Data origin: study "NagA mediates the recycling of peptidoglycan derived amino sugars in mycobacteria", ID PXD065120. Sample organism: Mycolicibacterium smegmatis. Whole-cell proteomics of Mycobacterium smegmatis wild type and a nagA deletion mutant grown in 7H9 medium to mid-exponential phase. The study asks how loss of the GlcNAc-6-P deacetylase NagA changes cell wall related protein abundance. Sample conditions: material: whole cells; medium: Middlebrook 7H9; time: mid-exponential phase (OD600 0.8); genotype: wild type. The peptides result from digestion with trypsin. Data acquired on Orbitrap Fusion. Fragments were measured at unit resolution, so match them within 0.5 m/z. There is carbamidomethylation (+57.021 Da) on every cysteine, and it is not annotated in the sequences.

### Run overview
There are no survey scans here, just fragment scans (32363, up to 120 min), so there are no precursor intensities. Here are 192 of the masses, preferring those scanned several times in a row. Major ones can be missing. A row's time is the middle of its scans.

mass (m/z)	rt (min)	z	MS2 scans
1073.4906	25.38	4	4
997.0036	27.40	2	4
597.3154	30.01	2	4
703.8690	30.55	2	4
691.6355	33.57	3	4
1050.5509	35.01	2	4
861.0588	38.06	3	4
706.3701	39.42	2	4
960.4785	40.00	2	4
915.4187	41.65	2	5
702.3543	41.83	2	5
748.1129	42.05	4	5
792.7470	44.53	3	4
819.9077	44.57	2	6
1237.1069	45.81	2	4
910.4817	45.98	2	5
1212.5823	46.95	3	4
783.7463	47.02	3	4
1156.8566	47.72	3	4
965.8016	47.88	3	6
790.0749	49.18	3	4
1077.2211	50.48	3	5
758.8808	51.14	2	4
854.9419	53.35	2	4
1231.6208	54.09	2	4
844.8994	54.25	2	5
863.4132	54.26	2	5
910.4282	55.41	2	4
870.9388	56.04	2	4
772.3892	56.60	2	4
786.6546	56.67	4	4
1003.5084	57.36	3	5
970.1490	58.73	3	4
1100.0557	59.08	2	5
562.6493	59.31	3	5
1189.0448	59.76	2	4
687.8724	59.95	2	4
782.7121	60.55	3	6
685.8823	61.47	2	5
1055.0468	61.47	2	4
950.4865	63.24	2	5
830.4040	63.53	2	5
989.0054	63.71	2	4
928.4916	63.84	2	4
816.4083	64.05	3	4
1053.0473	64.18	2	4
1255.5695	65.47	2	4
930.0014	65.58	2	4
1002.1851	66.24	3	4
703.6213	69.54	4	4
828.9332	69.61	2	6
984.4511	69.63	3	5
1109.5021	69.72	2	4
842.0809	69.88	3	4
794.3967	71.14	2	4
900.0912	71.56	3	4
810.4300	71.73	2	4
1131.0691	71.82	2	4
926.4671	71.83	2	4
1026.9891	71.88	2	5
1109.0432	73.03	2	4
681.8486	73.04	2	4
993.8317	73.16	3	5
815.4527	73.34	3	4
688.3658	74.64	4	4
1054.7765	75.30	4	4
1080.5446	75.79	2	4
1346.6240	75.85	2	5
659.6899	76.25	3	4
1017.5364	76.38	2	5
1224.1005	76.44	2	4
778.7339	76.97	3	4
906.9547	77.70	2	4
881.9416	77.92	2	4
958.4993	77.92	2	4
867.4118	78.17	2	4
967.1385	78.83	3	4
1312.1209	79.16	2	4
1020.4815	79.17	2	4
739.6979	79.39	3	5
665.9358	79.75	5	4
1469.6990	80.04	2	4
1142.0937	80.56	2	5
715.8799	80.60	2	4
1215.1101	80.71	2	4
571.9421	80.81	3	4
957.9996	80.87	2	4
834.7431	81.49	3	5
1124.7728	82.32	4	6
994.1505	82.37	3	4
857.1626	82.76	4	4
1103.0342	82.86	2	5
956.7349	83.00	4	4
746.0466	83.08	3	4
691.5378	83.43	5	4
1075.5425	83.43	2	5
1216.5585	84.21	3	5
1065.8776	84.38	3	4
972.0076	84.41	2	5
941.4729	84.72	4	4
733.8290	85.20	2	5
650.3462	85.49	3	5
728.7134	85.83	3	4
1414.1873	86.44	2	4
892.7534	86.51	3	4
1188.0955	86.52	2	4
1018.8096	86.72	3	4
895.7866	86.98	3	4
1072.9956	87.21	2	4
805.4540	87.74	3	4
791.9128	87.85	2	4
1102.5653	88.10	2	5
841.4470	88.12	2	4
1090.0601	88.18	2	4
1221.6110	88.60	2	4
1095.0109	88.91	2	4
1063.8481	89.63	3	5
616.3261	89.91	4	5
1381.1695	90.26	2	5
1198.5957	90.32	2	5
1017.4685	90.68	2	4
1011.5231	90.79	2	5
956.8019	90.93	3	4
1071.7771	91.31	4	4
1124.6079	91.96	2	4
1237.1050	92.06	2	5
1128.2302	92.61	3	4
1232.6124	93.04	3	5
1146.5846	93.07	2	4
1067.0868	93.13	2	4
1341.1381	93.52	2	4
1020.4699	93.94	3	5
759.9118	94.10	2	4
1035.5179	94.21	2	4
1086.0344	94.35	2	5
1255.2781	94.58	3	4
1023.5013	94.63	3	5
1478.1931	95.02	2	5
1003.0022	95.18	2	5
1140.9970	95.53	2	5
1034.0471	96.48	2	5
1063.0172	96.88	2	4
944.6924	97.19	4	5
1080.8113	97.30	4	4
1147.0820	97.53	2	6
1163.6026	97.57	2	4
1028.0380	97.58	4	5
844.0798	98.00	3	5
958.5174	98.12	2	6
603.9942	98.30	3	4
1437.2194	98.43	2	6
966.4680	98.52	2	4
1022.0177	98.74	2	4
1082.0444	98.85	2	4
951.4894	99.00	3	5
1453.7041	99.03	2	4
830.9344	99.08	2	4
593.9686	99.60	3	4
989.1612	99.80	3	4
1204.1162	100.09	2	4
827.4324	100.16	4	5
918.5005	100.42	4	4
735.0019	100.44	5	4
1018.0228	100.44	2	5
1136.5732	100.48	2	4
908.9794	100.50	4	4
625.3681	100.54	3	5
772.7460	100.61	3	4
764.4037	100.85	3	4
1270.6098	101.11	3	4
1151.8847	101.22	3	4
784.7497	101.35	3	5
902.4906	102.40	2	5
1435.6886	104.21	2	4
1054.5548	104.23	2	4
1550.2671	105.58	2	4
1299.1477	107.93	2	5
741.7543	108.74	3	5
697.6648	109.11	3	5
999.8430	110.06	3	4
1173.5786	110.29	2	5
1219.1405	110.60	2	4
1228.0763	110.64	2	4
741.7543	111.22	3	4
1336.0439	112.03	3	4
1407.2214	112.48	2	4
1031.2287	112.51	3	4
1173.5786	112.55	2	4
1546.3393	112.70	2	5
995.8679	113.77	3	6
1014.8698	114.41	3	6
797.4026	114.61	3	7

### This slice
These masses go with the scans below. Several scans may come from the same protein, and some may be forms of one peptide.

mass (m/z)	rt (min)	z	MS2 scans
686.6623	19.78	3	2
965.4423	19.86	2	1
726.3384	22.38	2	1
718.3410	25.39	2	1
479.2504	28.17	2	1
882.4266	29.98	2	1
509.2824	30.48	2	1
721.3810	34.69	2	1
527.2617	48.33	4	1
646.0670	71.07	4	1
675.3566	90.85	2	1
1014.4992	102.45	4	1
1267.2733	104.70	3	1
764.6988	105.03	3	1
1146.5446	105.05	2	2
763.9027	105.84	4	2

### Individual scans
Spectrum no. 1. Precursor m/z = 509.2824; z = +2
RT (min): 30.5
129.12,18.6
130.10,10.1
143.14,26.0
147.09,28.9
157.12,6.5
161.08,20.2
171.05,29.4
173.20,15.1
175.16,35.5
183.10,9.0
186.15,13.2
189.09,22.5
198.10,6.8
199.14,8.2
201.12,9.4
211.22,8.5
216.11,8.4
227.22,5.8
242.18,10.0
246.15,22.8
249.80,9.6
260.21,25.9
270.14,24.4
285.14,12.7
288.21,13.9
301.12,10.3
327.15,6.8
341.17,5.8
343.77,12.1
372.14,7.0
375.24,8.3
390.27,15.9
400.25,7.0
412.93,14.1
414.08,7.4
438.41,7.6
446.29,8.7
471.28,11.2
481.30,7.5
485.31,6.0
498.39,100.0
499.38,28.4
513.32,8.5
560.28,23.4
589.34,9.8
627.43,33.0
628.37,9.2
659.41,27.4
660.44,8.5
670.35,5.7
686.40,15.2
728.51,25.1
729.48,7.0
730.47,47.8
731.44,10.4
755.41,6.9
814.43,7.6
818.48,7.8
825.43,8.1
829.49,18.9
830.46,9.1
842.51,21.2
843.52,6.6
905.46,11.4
Ion assignments: 147.09 [y1 +K], 375.24 [y3 +DL], 446.29 [y4 +A], 560.28 [y5 +N], 659.41 [y6 +V], 730.47 [y7 +A], 829.49 [y8 +V], 189.09 [b2 +ST], 288.21 [b3 +V], 129.12 [y1-H2O], 242.18 [y2-H2O], 171.05 [b2-H2O], 270.14 [b3-H2O], 341.17 [b4-H2O], 161.08 [a2], 260.21 [y2 or a3], 660.44 [y6 isotope], 731.44 [y7 isotope], 830.46 [y8 isotope]
Proposed sequence: STVAVNADLK
Confidence: 99%
Source protein: CalR9 protein (MSMEI_5112, I7GDS5)

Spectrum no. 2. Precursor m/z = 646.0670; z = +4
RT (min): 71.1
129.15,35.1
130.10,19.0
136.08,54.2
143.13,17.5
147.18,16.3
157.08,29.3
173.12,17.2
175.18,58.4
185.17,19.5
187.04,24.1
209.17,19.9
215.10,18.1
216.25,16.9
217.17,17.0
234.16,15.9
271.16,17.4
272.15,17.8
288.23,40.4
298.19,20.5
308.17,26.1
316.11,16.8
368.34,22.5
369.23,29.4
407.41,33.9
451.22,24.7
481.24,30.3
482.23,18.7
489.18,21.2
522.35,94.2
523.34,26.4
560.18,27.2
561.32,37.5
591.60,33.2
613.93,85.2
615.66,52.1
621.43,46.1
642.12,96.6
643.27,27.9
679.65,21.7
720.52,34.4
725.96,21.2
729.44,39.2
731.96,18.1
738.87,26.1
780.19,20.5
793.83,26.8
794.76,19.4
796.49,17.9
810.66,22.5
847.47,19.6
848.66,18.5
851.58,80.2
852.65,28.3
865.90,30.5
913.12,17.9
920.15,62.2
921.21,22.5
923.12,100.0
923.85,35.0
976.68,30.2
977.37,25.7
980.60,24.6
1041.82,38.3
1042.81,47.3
Ion assignments: 175.18 [y1 +R], 288.23 [y2 +L], 451.22 [y3 +Y], 522.35 [y4 +A], 621.43 [y5 +V], 720.52 [y6 +V], 729.44 [y12(2+)], 793.83 [y13(2+) +E], 851.58 [y14(2+) +D], 920.15 [y15(2+) +H], 613.93 [y15(3+)], 976.68 [y16(2+) +L], 1041.82 [y17(2+) +M], 298.19 [b3-NH3], 369.23 [b4-NH3], 481.24 [b5-H2O], 136.08 [Imm-Y], 523.34 [y4 isotope]
Proposed sequence: QDAAIMLHDEHRDVDDVVAYLR
Confidence: 99%
Source protein: CalR9 protein (MSMEI_5112, I7GDS5)

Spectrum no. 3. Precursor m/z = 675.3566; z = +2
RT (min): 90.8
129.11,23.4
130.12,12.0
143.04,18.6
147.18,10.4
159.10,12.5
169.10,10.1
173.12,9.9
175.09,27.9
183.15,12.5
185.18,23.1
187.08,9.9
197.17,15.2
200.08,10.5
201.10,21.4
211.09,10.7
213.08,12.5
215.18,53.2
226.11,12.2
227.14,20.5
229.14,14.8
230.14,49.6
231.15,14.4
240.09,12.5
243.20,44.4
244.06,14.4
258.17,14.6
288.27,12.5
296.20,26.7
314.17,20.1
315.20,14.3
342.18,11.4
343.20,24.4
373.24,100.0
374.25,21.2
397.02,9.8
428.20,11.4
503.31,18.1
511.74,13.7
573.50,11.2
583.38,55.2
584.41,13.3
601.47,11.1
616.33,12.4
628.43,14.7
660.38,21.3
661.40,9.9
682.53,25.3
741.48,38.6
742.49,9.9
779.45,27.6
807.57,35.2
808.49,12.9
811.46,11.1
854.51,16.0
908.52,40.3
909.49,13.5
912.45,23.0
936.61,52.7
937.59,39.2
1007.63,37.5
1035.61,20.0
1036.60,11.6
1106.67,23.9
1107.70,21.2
Ion assignments: 175.09 [y1 +R], 503.31 [y4 +SLQ], 616.33 [y5 +L], 779.45 [y6 +Y], 908.52 [y7 +E], 1007.63 [y8 +V], 230.14 [b2 +DN], 343.20 [b3 +I], 213.08 [b2-NH3], 909.49 [y7 isotope]
Proposed sequence: DNIVEYLSLQR
Confidence: 90%
Source protein: Linear primary-alkylsulfatase (MSMEG_6339, A0R5W9)

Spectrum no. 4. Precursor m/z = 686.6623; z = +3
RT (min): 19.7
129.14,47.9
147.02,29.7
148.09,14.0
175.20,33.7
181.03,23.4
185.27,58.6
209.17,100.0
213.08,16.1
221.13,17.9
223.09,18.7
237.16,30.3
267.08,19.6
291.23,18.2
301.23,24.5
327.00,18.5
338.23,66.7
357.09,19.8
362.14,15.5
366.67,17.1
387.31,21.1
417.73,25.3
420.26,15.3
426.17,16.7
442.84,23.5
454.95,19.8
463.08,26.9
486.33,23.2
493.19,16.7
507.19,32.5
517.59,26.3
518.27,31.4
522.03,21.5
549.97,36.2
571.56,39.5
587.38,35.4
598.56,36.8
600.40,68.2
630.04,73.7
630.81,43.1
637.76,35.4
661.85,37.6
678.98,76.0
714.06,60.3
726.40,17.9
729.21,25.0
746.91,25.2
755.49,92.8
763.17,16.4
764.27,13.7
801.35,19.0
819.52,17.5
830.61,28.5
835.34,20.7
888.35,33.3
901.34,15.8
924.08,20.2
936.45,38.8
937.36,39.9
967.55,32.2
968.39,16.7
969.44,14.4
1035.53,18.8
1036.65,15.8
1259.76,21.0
Ion assignments: 147.02 [y1 +K], 463.08 [y3 +CR], 600.40 [y4 +H], 830.61 [y6 +TE], 967.55 [y7 +H], 630.04 [y10(2+) +PGH], 819.52 [y13(2+) +ESY], 888.35 [y14(2+) +H], 213.08 [b2 +LV], 129.14 [y1-H2O], 185.27 [a2], 968.39 [y7 isotope]
Proposed sequence: LVAHESYPGHHTEHCRK
Confidence: 99%
Source protein: CalR9 protein (MSMEI_5112, I7GDS5)

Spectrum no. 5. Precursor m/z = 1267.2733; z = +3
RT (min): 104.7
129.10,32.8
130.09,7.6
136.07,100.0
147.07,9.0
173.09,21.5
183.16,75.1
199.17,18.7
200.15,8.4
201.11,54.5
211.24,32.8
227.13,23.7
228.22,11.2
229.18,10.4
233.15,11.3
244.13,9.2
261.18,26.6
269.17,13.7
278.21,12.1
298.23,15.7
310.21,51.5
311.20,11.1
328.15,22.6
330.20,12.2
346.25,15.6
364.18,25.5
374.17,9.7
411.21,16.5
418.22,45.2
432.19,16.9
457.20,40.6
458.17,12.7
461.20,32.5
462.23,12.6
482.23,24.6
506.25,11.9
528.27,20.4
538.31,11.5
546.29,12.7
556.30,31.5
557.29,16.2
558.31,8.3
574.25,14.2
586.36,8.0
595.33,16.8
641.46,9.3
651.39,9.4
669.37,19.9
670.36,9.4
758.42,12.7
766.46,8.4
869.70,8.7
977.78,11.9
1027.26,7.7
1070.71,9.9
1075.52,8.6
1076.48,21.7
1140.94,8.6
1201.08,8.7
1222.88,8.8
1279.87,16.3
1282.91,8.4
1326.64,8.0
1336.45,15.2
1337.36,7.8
Ion assignments: 147.07 [y1 +K], 310.21 [y2 +Y], 482.23 [y4 +GD], 595.33 [y5 +L], 298.23 [y5(2+)], 758.42 [y6 +Y], 1326.64 [y11], 869.70 [y14(2+) +KPW], 977.78 [y16(2+) +TD], 1027.26 [y17(2+) +V], 1222.88 [y20(2+) +YEV], 1279.87 [y21(2+) +N], 1336.45 [y22(2+) +I], 201.11 [b2 +AE], 364.18 [b3 +Y], 461.20 [b4 +P], 574.25 [b5 +L], 129.10 [y1-H2O], 346.25 [b3-H2O], 556.30 [b5-H2O], 173.09 [a2], 546.29 [a5], 1076.48 [y18(2+) or y27(3+)], 136.07 [Imm-Y], 462.23 [b4 isotope]
Proposed sequence: AEYPLPETEVINYEVVTDKPWSGFNYYLGDYK
Confidence: 99%
Source protein: CalR9 protein (MSMEI_5112, I7GDS5)

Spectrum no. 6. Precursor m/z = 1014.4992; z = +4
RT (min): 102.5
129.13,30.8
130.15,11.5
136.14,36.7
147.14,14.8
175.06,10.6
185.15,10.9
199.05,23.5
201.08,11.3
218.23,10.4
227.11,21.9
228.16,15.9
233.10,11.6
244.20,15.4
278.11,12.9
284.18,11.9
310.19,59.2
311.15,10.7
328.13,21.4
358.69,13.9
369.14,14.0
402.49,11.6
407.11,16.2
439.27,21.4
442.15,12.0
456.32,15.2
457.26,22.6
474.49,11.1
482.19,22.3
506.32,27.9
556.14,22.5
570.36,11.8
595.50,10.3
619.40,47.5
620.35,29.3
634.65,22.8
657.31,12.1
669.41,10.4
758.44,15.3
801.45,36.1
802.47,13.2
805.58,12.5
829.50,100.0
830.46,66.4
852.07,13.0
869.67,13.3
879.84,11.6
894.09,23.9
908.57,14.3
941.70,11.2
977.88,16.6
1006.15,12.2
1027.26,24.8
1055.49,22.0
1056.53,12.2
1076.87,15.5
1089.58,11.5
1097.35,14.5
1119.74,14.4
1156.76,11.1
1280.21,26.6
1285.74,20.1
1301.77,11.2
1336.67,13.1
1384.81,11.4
Compared with scan 5, the neutral mass is about 255.17 Da heavier. The peaks in common include that scan's y1, y2, y4, y5, y6, y14(2+) and y17(2+). Shifted by that mass: scan 5's b2 to 456.32 (b4 here), b3 to 619.40 (b5 here), b5 to 829.50 (b7 here).
Ion assignments: 147.14 [y1 +K], 310.19 [y2 +Y], 482.19 [y4 +GD], 595.50 [y5 +L], 758.44 [y6 +Y], 805.58 [y13(2+)], 869.67 [y14(2+) +K], 1027.26 [y17(2+) +VTD], 1076.87 [y18(2+) +V], 456.32 [b4], 619.40 [b5 +Y], 358.69 [b6(2+) +P], 829.50 [b7 +L], 1055.49 [b9 +PE], 1156.76 [b10 +T], 1285.74 [b11 +E], 1384.81 [b12 +V], 439.27 [b4-NH3], 908.57 [b8-H2O], 801.45 [a7], 136.14 [Imm-Y], 830.46 [b7 isotope], 1056.53 [b9 isotope]
Proposed sequence: VRAEYPLPETEVINYEVVTDKPWSGFNYYLGDYK
Confidence: 99%
Source protein: CalR9 protein (MSMEI_5112, I7GDS5)

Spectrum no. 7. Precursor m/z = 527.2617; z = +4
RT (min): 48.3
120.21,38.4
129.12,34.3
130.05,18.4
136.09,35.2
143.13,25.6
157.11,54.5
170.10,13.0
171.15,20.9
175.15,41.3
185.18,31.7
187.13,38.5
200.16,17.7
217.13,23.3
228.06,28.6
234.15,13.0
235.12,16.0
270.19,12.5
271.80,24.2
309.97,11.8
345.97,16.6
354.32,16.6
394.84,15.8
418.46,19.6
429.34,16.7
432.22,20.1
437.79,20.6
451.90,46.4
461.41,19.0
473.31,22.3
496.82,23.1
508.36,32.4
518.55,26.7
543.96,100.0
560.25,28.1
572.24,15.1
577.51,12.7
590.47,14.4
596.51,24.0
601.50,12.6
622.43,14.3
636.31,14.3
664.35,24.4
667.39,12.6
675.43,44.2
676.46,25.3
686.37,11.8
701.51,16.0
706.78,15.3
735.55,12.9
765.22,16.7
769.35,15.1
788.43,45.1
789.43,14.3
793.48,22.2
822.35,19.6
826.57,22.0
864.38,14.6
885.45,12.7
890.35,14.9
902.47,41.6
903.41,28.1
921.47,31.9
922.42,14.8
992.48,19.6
Ion assignments: 175.15 [y1 +R], 560.25 [y4 +EQK], 675.43 [y5 +D], 788.43 [y6 +L], 394.84 [y6(2+)], 902.47 [y7 +N], 451.90 [y7(2+)], 508.36 [y8(2+) +L], 543.96 [y9(2+) +A], 686.37 [y12(2+) +EGV], 157.11 [b2 +VG], 572.24 [b5 +YHD], 864.38 [b7 +YE], 921.47 [b8 +G], 461.41 [b8(2+)], 129.12 [a2], 136.09 [Imm-Y], 676.46 [y5 isotope], 789.43 [y6 isotope], 922.42 [b8 isotope]
Proposed sequence: VGYHDYEGVALNLDEQKR
Confidence: 99%
Source protein: Class II aldolase/adducin (MSMEI_6680, I7GG84)

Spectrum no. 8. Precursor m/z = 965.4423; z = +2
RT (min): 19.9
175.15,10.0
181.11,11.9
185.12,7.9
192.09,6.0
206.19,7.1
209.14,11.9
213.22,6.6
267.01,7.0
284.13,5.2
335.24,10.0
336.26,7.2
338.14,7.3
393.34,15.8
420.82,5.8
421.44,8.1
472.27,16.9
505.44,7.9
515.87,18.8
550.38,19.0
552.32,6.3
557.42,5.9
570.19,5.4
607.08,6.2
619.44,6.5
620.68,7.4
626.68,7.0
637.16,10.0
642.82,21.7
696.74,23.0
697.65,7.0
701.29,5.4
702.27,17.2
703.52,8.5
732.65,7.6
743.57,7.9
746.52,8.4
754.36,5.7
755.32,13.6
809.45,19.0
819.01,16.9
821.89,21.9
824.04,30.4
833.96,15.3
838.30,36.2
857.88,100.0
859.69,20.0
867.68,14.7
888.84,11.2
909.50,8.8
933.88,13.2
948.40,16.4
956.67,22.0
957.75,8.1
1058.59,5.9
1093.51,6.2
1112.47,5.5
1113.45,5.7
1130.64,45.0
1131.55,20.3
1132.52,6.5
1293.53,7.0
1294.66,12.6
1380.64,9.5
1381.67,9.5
Compared with scan 4, this peptide measures about 128.10 Da lighter. Recurring here: that scan's b2. Shifted by that mass, divided by the ion's charge: that scan's y3 to 335.24 (y2 here), y4 to 472.27 (y3 here), y6 to 702.27 (y5 here), y13(2+) to 755.32 (y12(2+) here), y14(2+) to 824.04 (y13(2+) here).
Ion assignments: 175.15 [y1 +R], 335.24 [y2 +C], 472.27 [y3 +H], 702.27 [y5 +TE], 1130.64 [y9], 1293.53 [y10 +Y], 1380.64 [y11 +S], 755.32 [y12(2+) +E], 824.04 [y13(2+) +H], 859.69 [y14(2+) +A], 213.22 [b2 +LV], 284.13 [b3 +A], 421.44 [b4 +H], 550.38 [b5 +E], 637.16 [b6 +S], 1112.47 [y9-H2O], 1113.45 [y9-NH3], 746.52 [y12-H2O(2+)], 619.44 [b6-H2O], 185.12 [a2], 393.34 [a4], 956.67 [prec-H2O(2+)], 1131.55 [y9 isotope], 1381.67 [y11 isotope]
Proposed sequence: LVAHESYPGHHTEHCR
Confidence: 99%
Source protein: CalR9 protein (MSMEI_5112, I7GDS5)

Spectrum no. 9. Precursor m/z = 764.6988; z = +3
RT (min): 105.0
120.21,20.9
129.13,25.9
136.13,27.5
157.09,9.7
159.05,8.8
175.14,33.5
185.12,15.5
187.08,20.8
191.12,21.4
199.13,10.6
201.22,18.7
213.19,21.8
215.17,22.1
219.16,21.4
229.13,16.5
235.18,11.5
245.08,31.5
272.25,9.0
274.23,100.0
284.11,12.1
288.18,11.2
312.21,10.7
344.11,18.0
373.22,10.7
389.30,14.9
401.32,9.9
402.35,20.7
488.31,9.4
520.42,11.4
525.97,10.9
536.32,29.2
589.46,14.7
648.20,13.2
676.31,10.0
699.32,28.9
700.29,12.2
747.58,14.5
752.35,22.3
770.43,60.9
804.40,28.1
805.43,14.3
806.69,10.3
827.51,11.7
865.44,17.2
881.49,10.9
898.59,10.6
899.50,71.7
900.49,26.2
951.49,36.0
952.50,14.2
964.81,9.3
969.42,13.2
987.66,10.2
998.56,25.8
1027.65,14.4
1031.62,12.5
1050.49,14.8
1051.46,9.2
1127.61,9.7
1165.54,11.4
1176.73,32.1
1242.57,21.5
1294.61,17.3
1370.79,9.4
Ion assignments: 175.14 [y1 +R], 274.23 [y2 +V], 389.30 [y3 +D], 536.32 [y4 +F], 699.32 [y5 +Y], 770.43 [y6 +A], 899.50 [y7 +E], 998.56 [y8 +V], 1127.61 [y9 +E], 1242.57 [y10 +D], 804.40 [b8], 951.49 [b9 +F], 525.97 [b10(2+) +V], 1165.54 [b11 +D], 1294.61 [b12 +E], 157.09 [y1-H2O], 881.49 [y7-H2O], 648.20 [b6 or b12(2+)], 1050.49 [b10 or b19-H2O(2+)], 120.21 [Imm-F], 136.13 [Imm-Y], 700.29 [y5 isotope], 805.43 [b8 isotope], 900.49 [y7 isotope]
Proposed sequence: KFAGEDVGFVDEVEAYFDVR
Confidence: 99%
Source protein: CalR9 protein (MSMEI_5112, I7GDS5)

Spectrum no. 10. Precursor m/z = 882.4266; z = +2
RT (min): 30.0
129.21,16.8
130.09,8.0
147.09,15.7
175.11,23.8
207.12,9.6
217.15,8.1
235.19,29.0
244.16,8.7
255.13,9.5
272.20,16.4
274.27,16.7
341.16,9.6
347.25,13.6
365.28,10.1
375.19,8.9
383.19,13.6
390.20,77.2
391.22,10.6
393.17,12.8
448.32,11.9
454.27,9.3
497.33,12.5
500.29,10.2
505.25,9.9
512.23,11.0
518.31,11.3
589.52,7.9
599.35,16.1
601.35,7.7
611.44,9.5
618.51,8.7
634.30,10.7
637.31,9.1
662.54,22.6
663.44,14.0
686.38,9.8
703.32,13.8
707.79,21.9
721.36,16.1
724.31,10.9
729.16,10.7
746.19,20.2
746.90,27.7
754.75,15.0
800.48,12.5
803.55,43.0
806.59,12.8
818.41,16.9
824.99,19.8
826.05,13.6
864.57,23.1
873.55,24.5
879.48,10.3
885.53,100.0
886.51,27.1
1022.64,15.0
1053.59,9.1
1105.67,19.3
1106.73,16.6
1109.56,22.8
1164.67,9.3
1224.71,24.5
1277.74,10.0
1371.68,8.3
Ion assignments: 175.11 [y1 +R], 390.20 [y4 +GAS], 505.25 [y5 +D], 885.53 [y9], 1022.64 [y10 +H], 1109.56 [y11 +S], 1224.71 [y12 +D], 1371.68 [y13 +F], 686.38 [y13(2+)], 803.55 [y15(2+) +PH], 393.17 [b4], 879.48 [b8], 244.16 [y2-H2O], 601.35 [y6-NH3], 375.19 [b4-H2O], 637.31 [b6-H2O], 724.31 [b7-H2O], 365.28 [a4], 512.23 [a5], 873.55 [prec-H2O(2+)], 391.22 [y4 isotope], 886.51 [y9 isotope]
Proposed sequence: ASPHFDSHPAVIDGASR
Confidence: 99%
Source protein: Translation initiation inhibitor (MSMEG_2454, A0QV56)

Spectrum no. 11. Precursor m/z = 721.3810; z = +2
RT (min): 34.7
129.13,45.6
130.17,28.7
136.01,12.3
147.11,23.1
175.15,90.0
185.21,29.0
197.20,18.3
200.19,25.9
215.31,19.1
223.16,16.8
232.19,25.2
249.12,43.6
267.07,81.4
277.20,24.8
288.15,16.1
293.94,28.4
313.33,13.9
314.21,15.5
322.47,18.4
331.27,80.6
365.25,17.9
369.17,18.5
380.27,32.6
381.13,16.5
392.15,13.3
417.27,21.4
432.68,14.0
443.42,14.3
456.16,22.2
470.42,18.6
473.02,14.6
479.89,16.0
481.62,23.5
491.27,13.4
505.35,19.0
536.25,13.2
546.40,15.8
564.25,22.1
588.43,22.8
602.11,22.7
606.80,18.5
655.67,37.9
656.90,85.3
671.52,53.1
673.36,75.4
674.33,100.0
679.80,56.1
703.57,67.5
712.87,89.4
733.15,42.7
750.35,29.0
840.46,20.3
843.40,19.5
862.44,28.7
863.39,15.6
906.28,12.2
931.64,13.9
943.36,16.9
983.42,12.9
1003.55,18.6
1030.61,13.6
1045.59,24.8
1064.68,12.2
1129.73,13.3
Ion assignments: 175.15 [y1 +R], 331.27 [y2 +R], 588.43 [y10(2+)], 656.90 [y11(2+) +H], 267.07 [b2 +EH], 380.27 [b3 +L], 470.42 [b8(2+)], 313.33 [y2-H2O], 314.21 [y2-NH3], 1045.59 [y9-NH3], 249.12 [b2-H2O], 564.25 [b5-H2O], 712.87 [prec-H2O(2+)]
Proposed sequence: EHLTTLPFGDRR
Confidence: 99%
Source protein: Linear primary-alkylsulfatase (MSMEG_6339, A0R5W9)

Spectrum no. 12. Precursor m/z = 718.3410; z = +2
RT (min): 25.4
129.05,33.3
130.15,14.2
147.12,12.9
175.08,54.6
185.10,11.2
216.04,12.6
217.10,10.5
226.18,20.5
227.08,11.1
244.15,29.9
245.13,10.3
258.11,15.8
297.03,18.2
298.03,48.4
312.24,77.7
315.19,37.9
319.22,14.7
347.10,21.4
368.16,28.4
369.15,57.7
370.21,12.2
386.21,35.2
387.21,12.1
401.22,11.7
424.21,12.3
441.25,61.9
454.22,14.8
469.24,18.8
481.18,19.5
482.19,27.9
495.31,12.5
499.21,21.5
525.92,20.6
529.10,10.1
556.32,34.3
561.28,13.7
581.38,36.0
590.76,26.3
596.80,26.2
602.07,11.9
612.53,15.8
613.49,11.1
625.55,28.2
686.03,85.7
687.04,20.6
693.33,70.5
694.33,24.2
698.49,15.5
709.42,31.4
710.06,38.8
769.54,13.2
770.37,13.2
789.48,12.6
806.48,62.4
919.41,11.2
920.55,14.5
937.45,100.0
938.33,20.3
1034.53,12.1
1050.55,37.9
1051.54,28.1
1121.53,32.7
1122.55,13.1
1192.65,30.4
Ion assignments: 175.08 [y1 +R], 312.24 [y2 +H], 441.25 [y3 +E], 556.32 [y4 +D], 693.33 [y5 +H], 806.48 [y6 +L], 937.45 [y7 +M], 469.24 [y7(2+)], 1050.55 [y8 +I], 525.92 [y8(2+)], 1121.53 [y9 +A], 561.28 [y9(2+)], 1192.65 [y10 +A], 596.80 [y10(2+)], 244.15 [b2 +QD], 315.19 [b3 +A], 386.21 [b4 +A], 499.21 [b5 +I], 424.21 [y3-NH3], 919.41 [y7-H2O], 226.18 [b2-H2O], 368.16 [b4-H2O], 369.15 [b4-NH3], 481.18 [b5-H2O], 482.19 [b5-NH3], 216.04 [a2], 709.42 [prec-H2O(2+)], 370.21 [b4-NH3 isotope], 387.21 [b4 isotope], 694.33 [y5 isotope], 938.33 [y7 isotope], 1051.54 [y8 isotope], 1122.55 [y9 isotope]
Proposed sequence: QDAAIMLHDEHR
Confidence: 99%
Source protein: CalR9 protein (MSMEI_5112, I7GDS5)

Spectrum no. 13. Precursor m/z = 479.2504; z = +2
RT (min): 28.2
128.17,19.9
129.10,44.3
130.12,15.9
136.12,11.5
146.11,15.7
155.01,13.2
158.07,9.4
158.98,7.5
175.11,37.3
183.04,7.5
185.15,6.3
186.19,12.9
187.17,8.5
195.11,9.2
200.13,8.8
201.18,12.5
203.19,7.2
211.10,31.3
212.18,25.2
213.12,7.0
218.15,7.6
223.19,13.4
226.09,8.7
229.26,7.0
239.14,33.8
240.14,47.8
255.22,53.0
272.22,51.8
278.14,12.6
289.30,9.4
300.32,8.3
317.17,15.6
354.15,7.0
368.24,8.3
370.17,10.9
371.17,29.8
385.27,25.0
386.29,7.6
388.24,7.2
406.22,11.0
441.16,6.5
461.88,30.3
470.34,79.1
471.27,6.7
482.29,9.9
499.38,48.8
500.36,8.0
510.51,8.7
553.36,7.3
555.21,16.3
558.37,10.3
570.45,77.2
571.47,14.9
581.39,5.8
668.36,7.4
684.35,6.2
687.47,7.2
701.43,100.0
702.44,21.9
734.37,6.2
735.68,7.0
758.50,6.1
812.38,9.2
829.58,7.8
Ion assignments: 175.11 [y1 +R], 272.22 [y2 +P], 385.27 [y3 +L], 499.38 [y4 +N], 570.45 [y5 +A], 701.43 [y6 +M], 829.58 [y7 +Q], 388.24 [b3 +QQM], 255.22 [y2-NH3], 368.24 [y3-NH3], 482.29 [y4-NH3], 553.36 [y5-NH3], 684.35 [y6-NH3], 239.14 [b2-H2O], 240.14 [b2-NH3], 370.17 [b3-H2O], 371.17 [b3-NH3], 441.16 [b4-H2O], 555.21 [b5-H2O], 668.36 [b6-H2O], 229.26 [a2], 470.34 [prec-H2O(2+)], 386.29 [y3 isotope], 500.36 [y4 isotope], 571.47 [y5 isotope], 702.44 [y6 isotope]
Proposed sequence: QQMANLPR
Confidence: 99%
Source protein: CalR9 protein (MSMEI_5112, I7GDS5)

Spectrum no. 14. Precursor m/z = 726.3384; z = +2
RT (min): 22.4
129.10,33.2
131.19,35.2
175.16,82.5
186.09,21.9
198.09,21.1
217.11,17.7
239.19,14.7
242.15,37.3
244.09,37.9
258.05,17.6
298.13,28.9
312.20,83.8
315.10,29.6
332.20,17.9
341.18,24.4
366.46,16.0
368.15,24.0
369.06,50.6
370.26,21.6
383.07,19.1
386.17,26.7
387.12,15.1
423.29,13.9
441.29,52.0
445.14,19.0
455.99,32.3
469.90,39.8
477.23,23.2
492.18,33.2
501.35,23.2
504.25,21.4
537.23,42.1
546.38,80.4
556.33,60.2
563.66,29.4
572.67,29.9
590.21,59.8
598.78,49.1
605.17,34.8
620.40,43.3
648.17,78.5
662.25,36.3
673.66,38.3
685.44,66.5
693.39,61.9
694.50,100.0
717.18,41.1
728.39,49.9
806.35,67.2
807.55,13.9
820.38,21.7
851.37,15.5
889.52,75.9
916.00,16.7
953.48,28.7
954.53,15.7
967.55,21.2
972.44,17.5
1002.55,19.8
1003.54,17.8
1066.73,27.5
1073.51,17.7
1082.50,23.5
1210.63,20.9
Relative to scan 12, the neutral mass is about 15.99 Da heavier. The peaks in common include that scan's b3, b4, y1, y2, y3, y4, y5 and y6. Shifted by that mass, divided by the ion's charge: that scan's y7 to 953.48, y7(2+) to 477.23, y10(2+) to 605.17.
Ion assignments: 175.16 [y1 +R], 312.20 [y2 +H], 441.29 [y3 +E], 556.33 [y4 +D], 693.39 [y5 +H], 806.35 [y6 +L], 953.48 [y7 +M[Oxidation]], 477.23 [y7(2+)], 605.17 [y10(2+) +AAI], 662.25 [y11(2+) +D], 244.09 [b2 +QD], 315.10 [b3 +A], 386.17 [b4 +A], 423.29 [y3-H2O], 298.13 [b3-NH3], 368.15 [b4-H2O], 717.18 [prec-H2O(2+)], 807.55 [y6 isotope], 954.53 [y7 isotope]
Proposed sequence: QDAAIM[Oxidation]LHDEHR
Confidence: 99%
Source protein: CalR9 protein (MSMEI_5112, I7GDS5)

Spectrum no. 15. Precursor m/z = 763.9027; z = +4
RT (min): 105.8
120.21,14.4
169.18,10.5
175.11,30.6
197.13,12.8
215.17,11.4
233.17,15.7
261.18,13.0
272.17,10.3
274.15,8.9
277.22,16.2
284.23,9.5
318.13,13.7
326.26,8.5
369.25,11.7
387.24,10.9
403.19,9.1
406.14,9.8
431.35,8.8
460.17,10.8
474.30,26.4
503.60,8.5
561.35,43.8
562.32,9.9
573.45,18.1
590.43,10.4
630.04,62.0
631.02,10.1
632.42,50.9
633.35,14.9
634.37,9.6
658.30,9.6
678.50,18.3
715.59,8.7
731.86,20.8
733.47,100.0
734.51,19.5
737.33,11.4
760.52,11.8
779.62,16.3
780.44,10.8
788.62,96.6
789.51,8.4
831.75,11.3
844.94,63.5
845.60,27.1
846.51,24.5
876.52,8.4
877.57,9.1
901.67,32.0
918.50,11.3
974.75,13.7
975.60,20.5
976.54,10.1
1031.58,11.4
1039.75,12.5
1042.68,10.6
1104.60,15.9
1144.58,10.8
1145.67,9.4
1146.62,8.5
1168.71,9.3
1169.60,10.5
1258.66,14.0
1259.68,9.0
Ion assignments: 175.11 [y1 +R], 274.15 [y2 +V], 387.24 [y3 +L], 474.30 [y4 +S], 561.35 [y5 +S], 632.42 [y6 +A], 733.47 [y7 +T], 846.51 [y8 +I], 975.60 [y9 +E], 1104.60 [y10 +E], 918.50 [b8], 1031.58 [b9 +L], 1144.58 [b10 +I], 1258.66 [b11 +N], 630.04 [b11(2+)], 678.50 [b12(2+) +P], 788.62 [b14(2+) +YG], 844.94 [b15(2+) +L], 901.67 [b16(2+) +L], 1039.75 [b18(2+) +FE], 831.75 [b22(3+)], 369.25 [y3-H2O], 779.62 [b14-H2O(2+)], 120.21 [Imm-F], 562.32 [y5 isotope], 633.35 [y6 isotope], 734.51 [y7 isotope], 976.54 [y9 isotope], 1145.67 [b10 isotope], 1259.68 [b11 isotope]
Proposed sequence: LPGNDHHFLINPYGLLFEEITASSLVR
Confidence: 99%
Source protein: Class II aldolase/adducin (MSMEI_6680, I7GG84)

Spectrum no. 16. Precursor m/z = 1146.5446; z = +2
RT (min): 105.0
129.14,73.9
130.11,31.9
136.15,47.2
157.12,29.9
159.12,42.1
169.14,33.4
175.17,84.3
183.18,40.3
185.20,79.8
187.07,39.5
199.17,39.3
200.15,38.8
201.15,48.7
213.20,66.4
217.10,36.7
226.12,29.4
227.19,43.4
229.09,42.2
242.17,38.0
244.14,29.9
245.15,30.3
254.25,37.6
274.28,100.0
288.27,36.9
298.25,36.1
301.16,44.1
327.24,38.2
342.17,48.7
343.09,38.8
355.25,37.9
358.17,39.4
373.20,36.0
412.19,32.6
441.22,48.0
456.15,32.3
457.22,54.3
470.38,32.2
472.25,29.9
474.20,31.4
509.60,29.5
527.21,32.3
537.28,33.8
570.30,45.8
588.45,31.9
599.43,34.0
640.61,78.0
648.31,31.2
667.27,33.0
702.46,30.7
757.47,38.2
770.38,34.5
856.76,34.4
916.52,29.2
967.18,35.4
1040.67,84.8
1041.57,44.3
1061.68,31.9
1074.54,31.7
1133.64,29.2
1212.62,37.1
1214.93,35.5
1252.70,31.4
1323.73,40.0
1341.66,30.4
Same neutral mass as scan 9, at another charge and at about the same time. The peaks in common include scan 9's y1, y2 and y6.
Ion assignments: 175.17 [y1 +R], 274.28 [y2 +V], 770.38 [y6], 1341.66 [y11], 648.31 [b6], 157.12 [y1-H2O], 136.15 [Imm-Y]
Proposed sequence: KFAGEDVGFVDEVEAYFDVR
Confidence: 90%
Source protein: CalR9 protein (MSMEI_5112, I7GDS5)

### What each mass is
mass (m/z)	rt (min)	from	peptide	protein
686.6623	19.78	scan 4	LVAHESYPGHHTEHCRK	CalR9 protein (I7GDS5)
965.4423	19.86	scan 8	LVAHESYPGHHTEHCR	CalR9 protein (I7GDS5)
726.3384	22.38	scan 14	QDAAIM[Oxidation]LHDEHR	CalR9 protein (I7GDS5)
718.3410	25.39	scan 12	QDAAIMLHDEHR	CalR9 protein (I7GDS5)
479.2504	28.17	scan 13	QQMANLPR	CalR9 protein (I7GDS5)
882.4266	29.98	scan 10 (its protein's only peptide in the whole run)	ASPHFDSHPAVIDGASR	Translation initiation inhibitor (A0QV56) (rests on one peptide)
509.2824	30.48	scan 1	STVAVNADLK	CalR9 protein (I7GDS5)
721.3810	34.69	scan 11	EHLTTLPFGDRR	Linear primary-alkylsulfatase (A0R5W9)
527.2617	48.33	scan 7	VGYHDYEGVALNLDEQKR	Class II aldolase/adducin (I7GG84)
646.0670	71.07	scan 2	QDAAIMLHDEHRDVDDVVAYLR	CalR9 protein (I7GDS5)
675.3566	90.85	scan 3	DNIVEYLSLQR	Linear primary-alkylsulfatase (A0R5W9)
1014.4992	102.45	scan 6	VRAEYPLPETEVINYEVVTDKPWSGFNYYLGDYK	CalR9 protein (I7GDS5)
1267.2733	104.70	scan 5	AEYPLPETEVINYEVVTDKPWSGFNYYLGDYK	CalR9 protein (I7GDS5)
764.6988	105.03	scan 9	KFAGEDVGFVDEVEAYFDVR	CalR9 protein (I7GDS5)
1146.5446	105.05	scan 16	KFAGEDVGFVDEVEAYFDVR	CalR9 protein (I7GDS5)
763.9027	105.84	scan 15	LPGNDHHFLINPYGLLFEEITASSLVR	Class II aldolase/adducin (I7GG84)

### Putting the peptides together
- Scans 1, 2, 4, 5, 6, 8, 9, 12, 13, 14 and 16: 9 peptides of CalR9 protein (MSMEI_5112, I7GDS5). These scans cover residues 176-195, 254-322 and 399-420 of its 496 residues.
- Scans 3 and 11: 2 peptides of Linear primary-alkylsulfatase (MSMEG_6339, A0R5W9). These scans cover residues 16-27 and 332-342 of its 626 residues.
- Scans 7 and 15: 2 peptides of Class II aldolase/adducin (MSMEI_6680, I7GG84). These scans cover residues 43-69 and 137-154 of its 255 residues.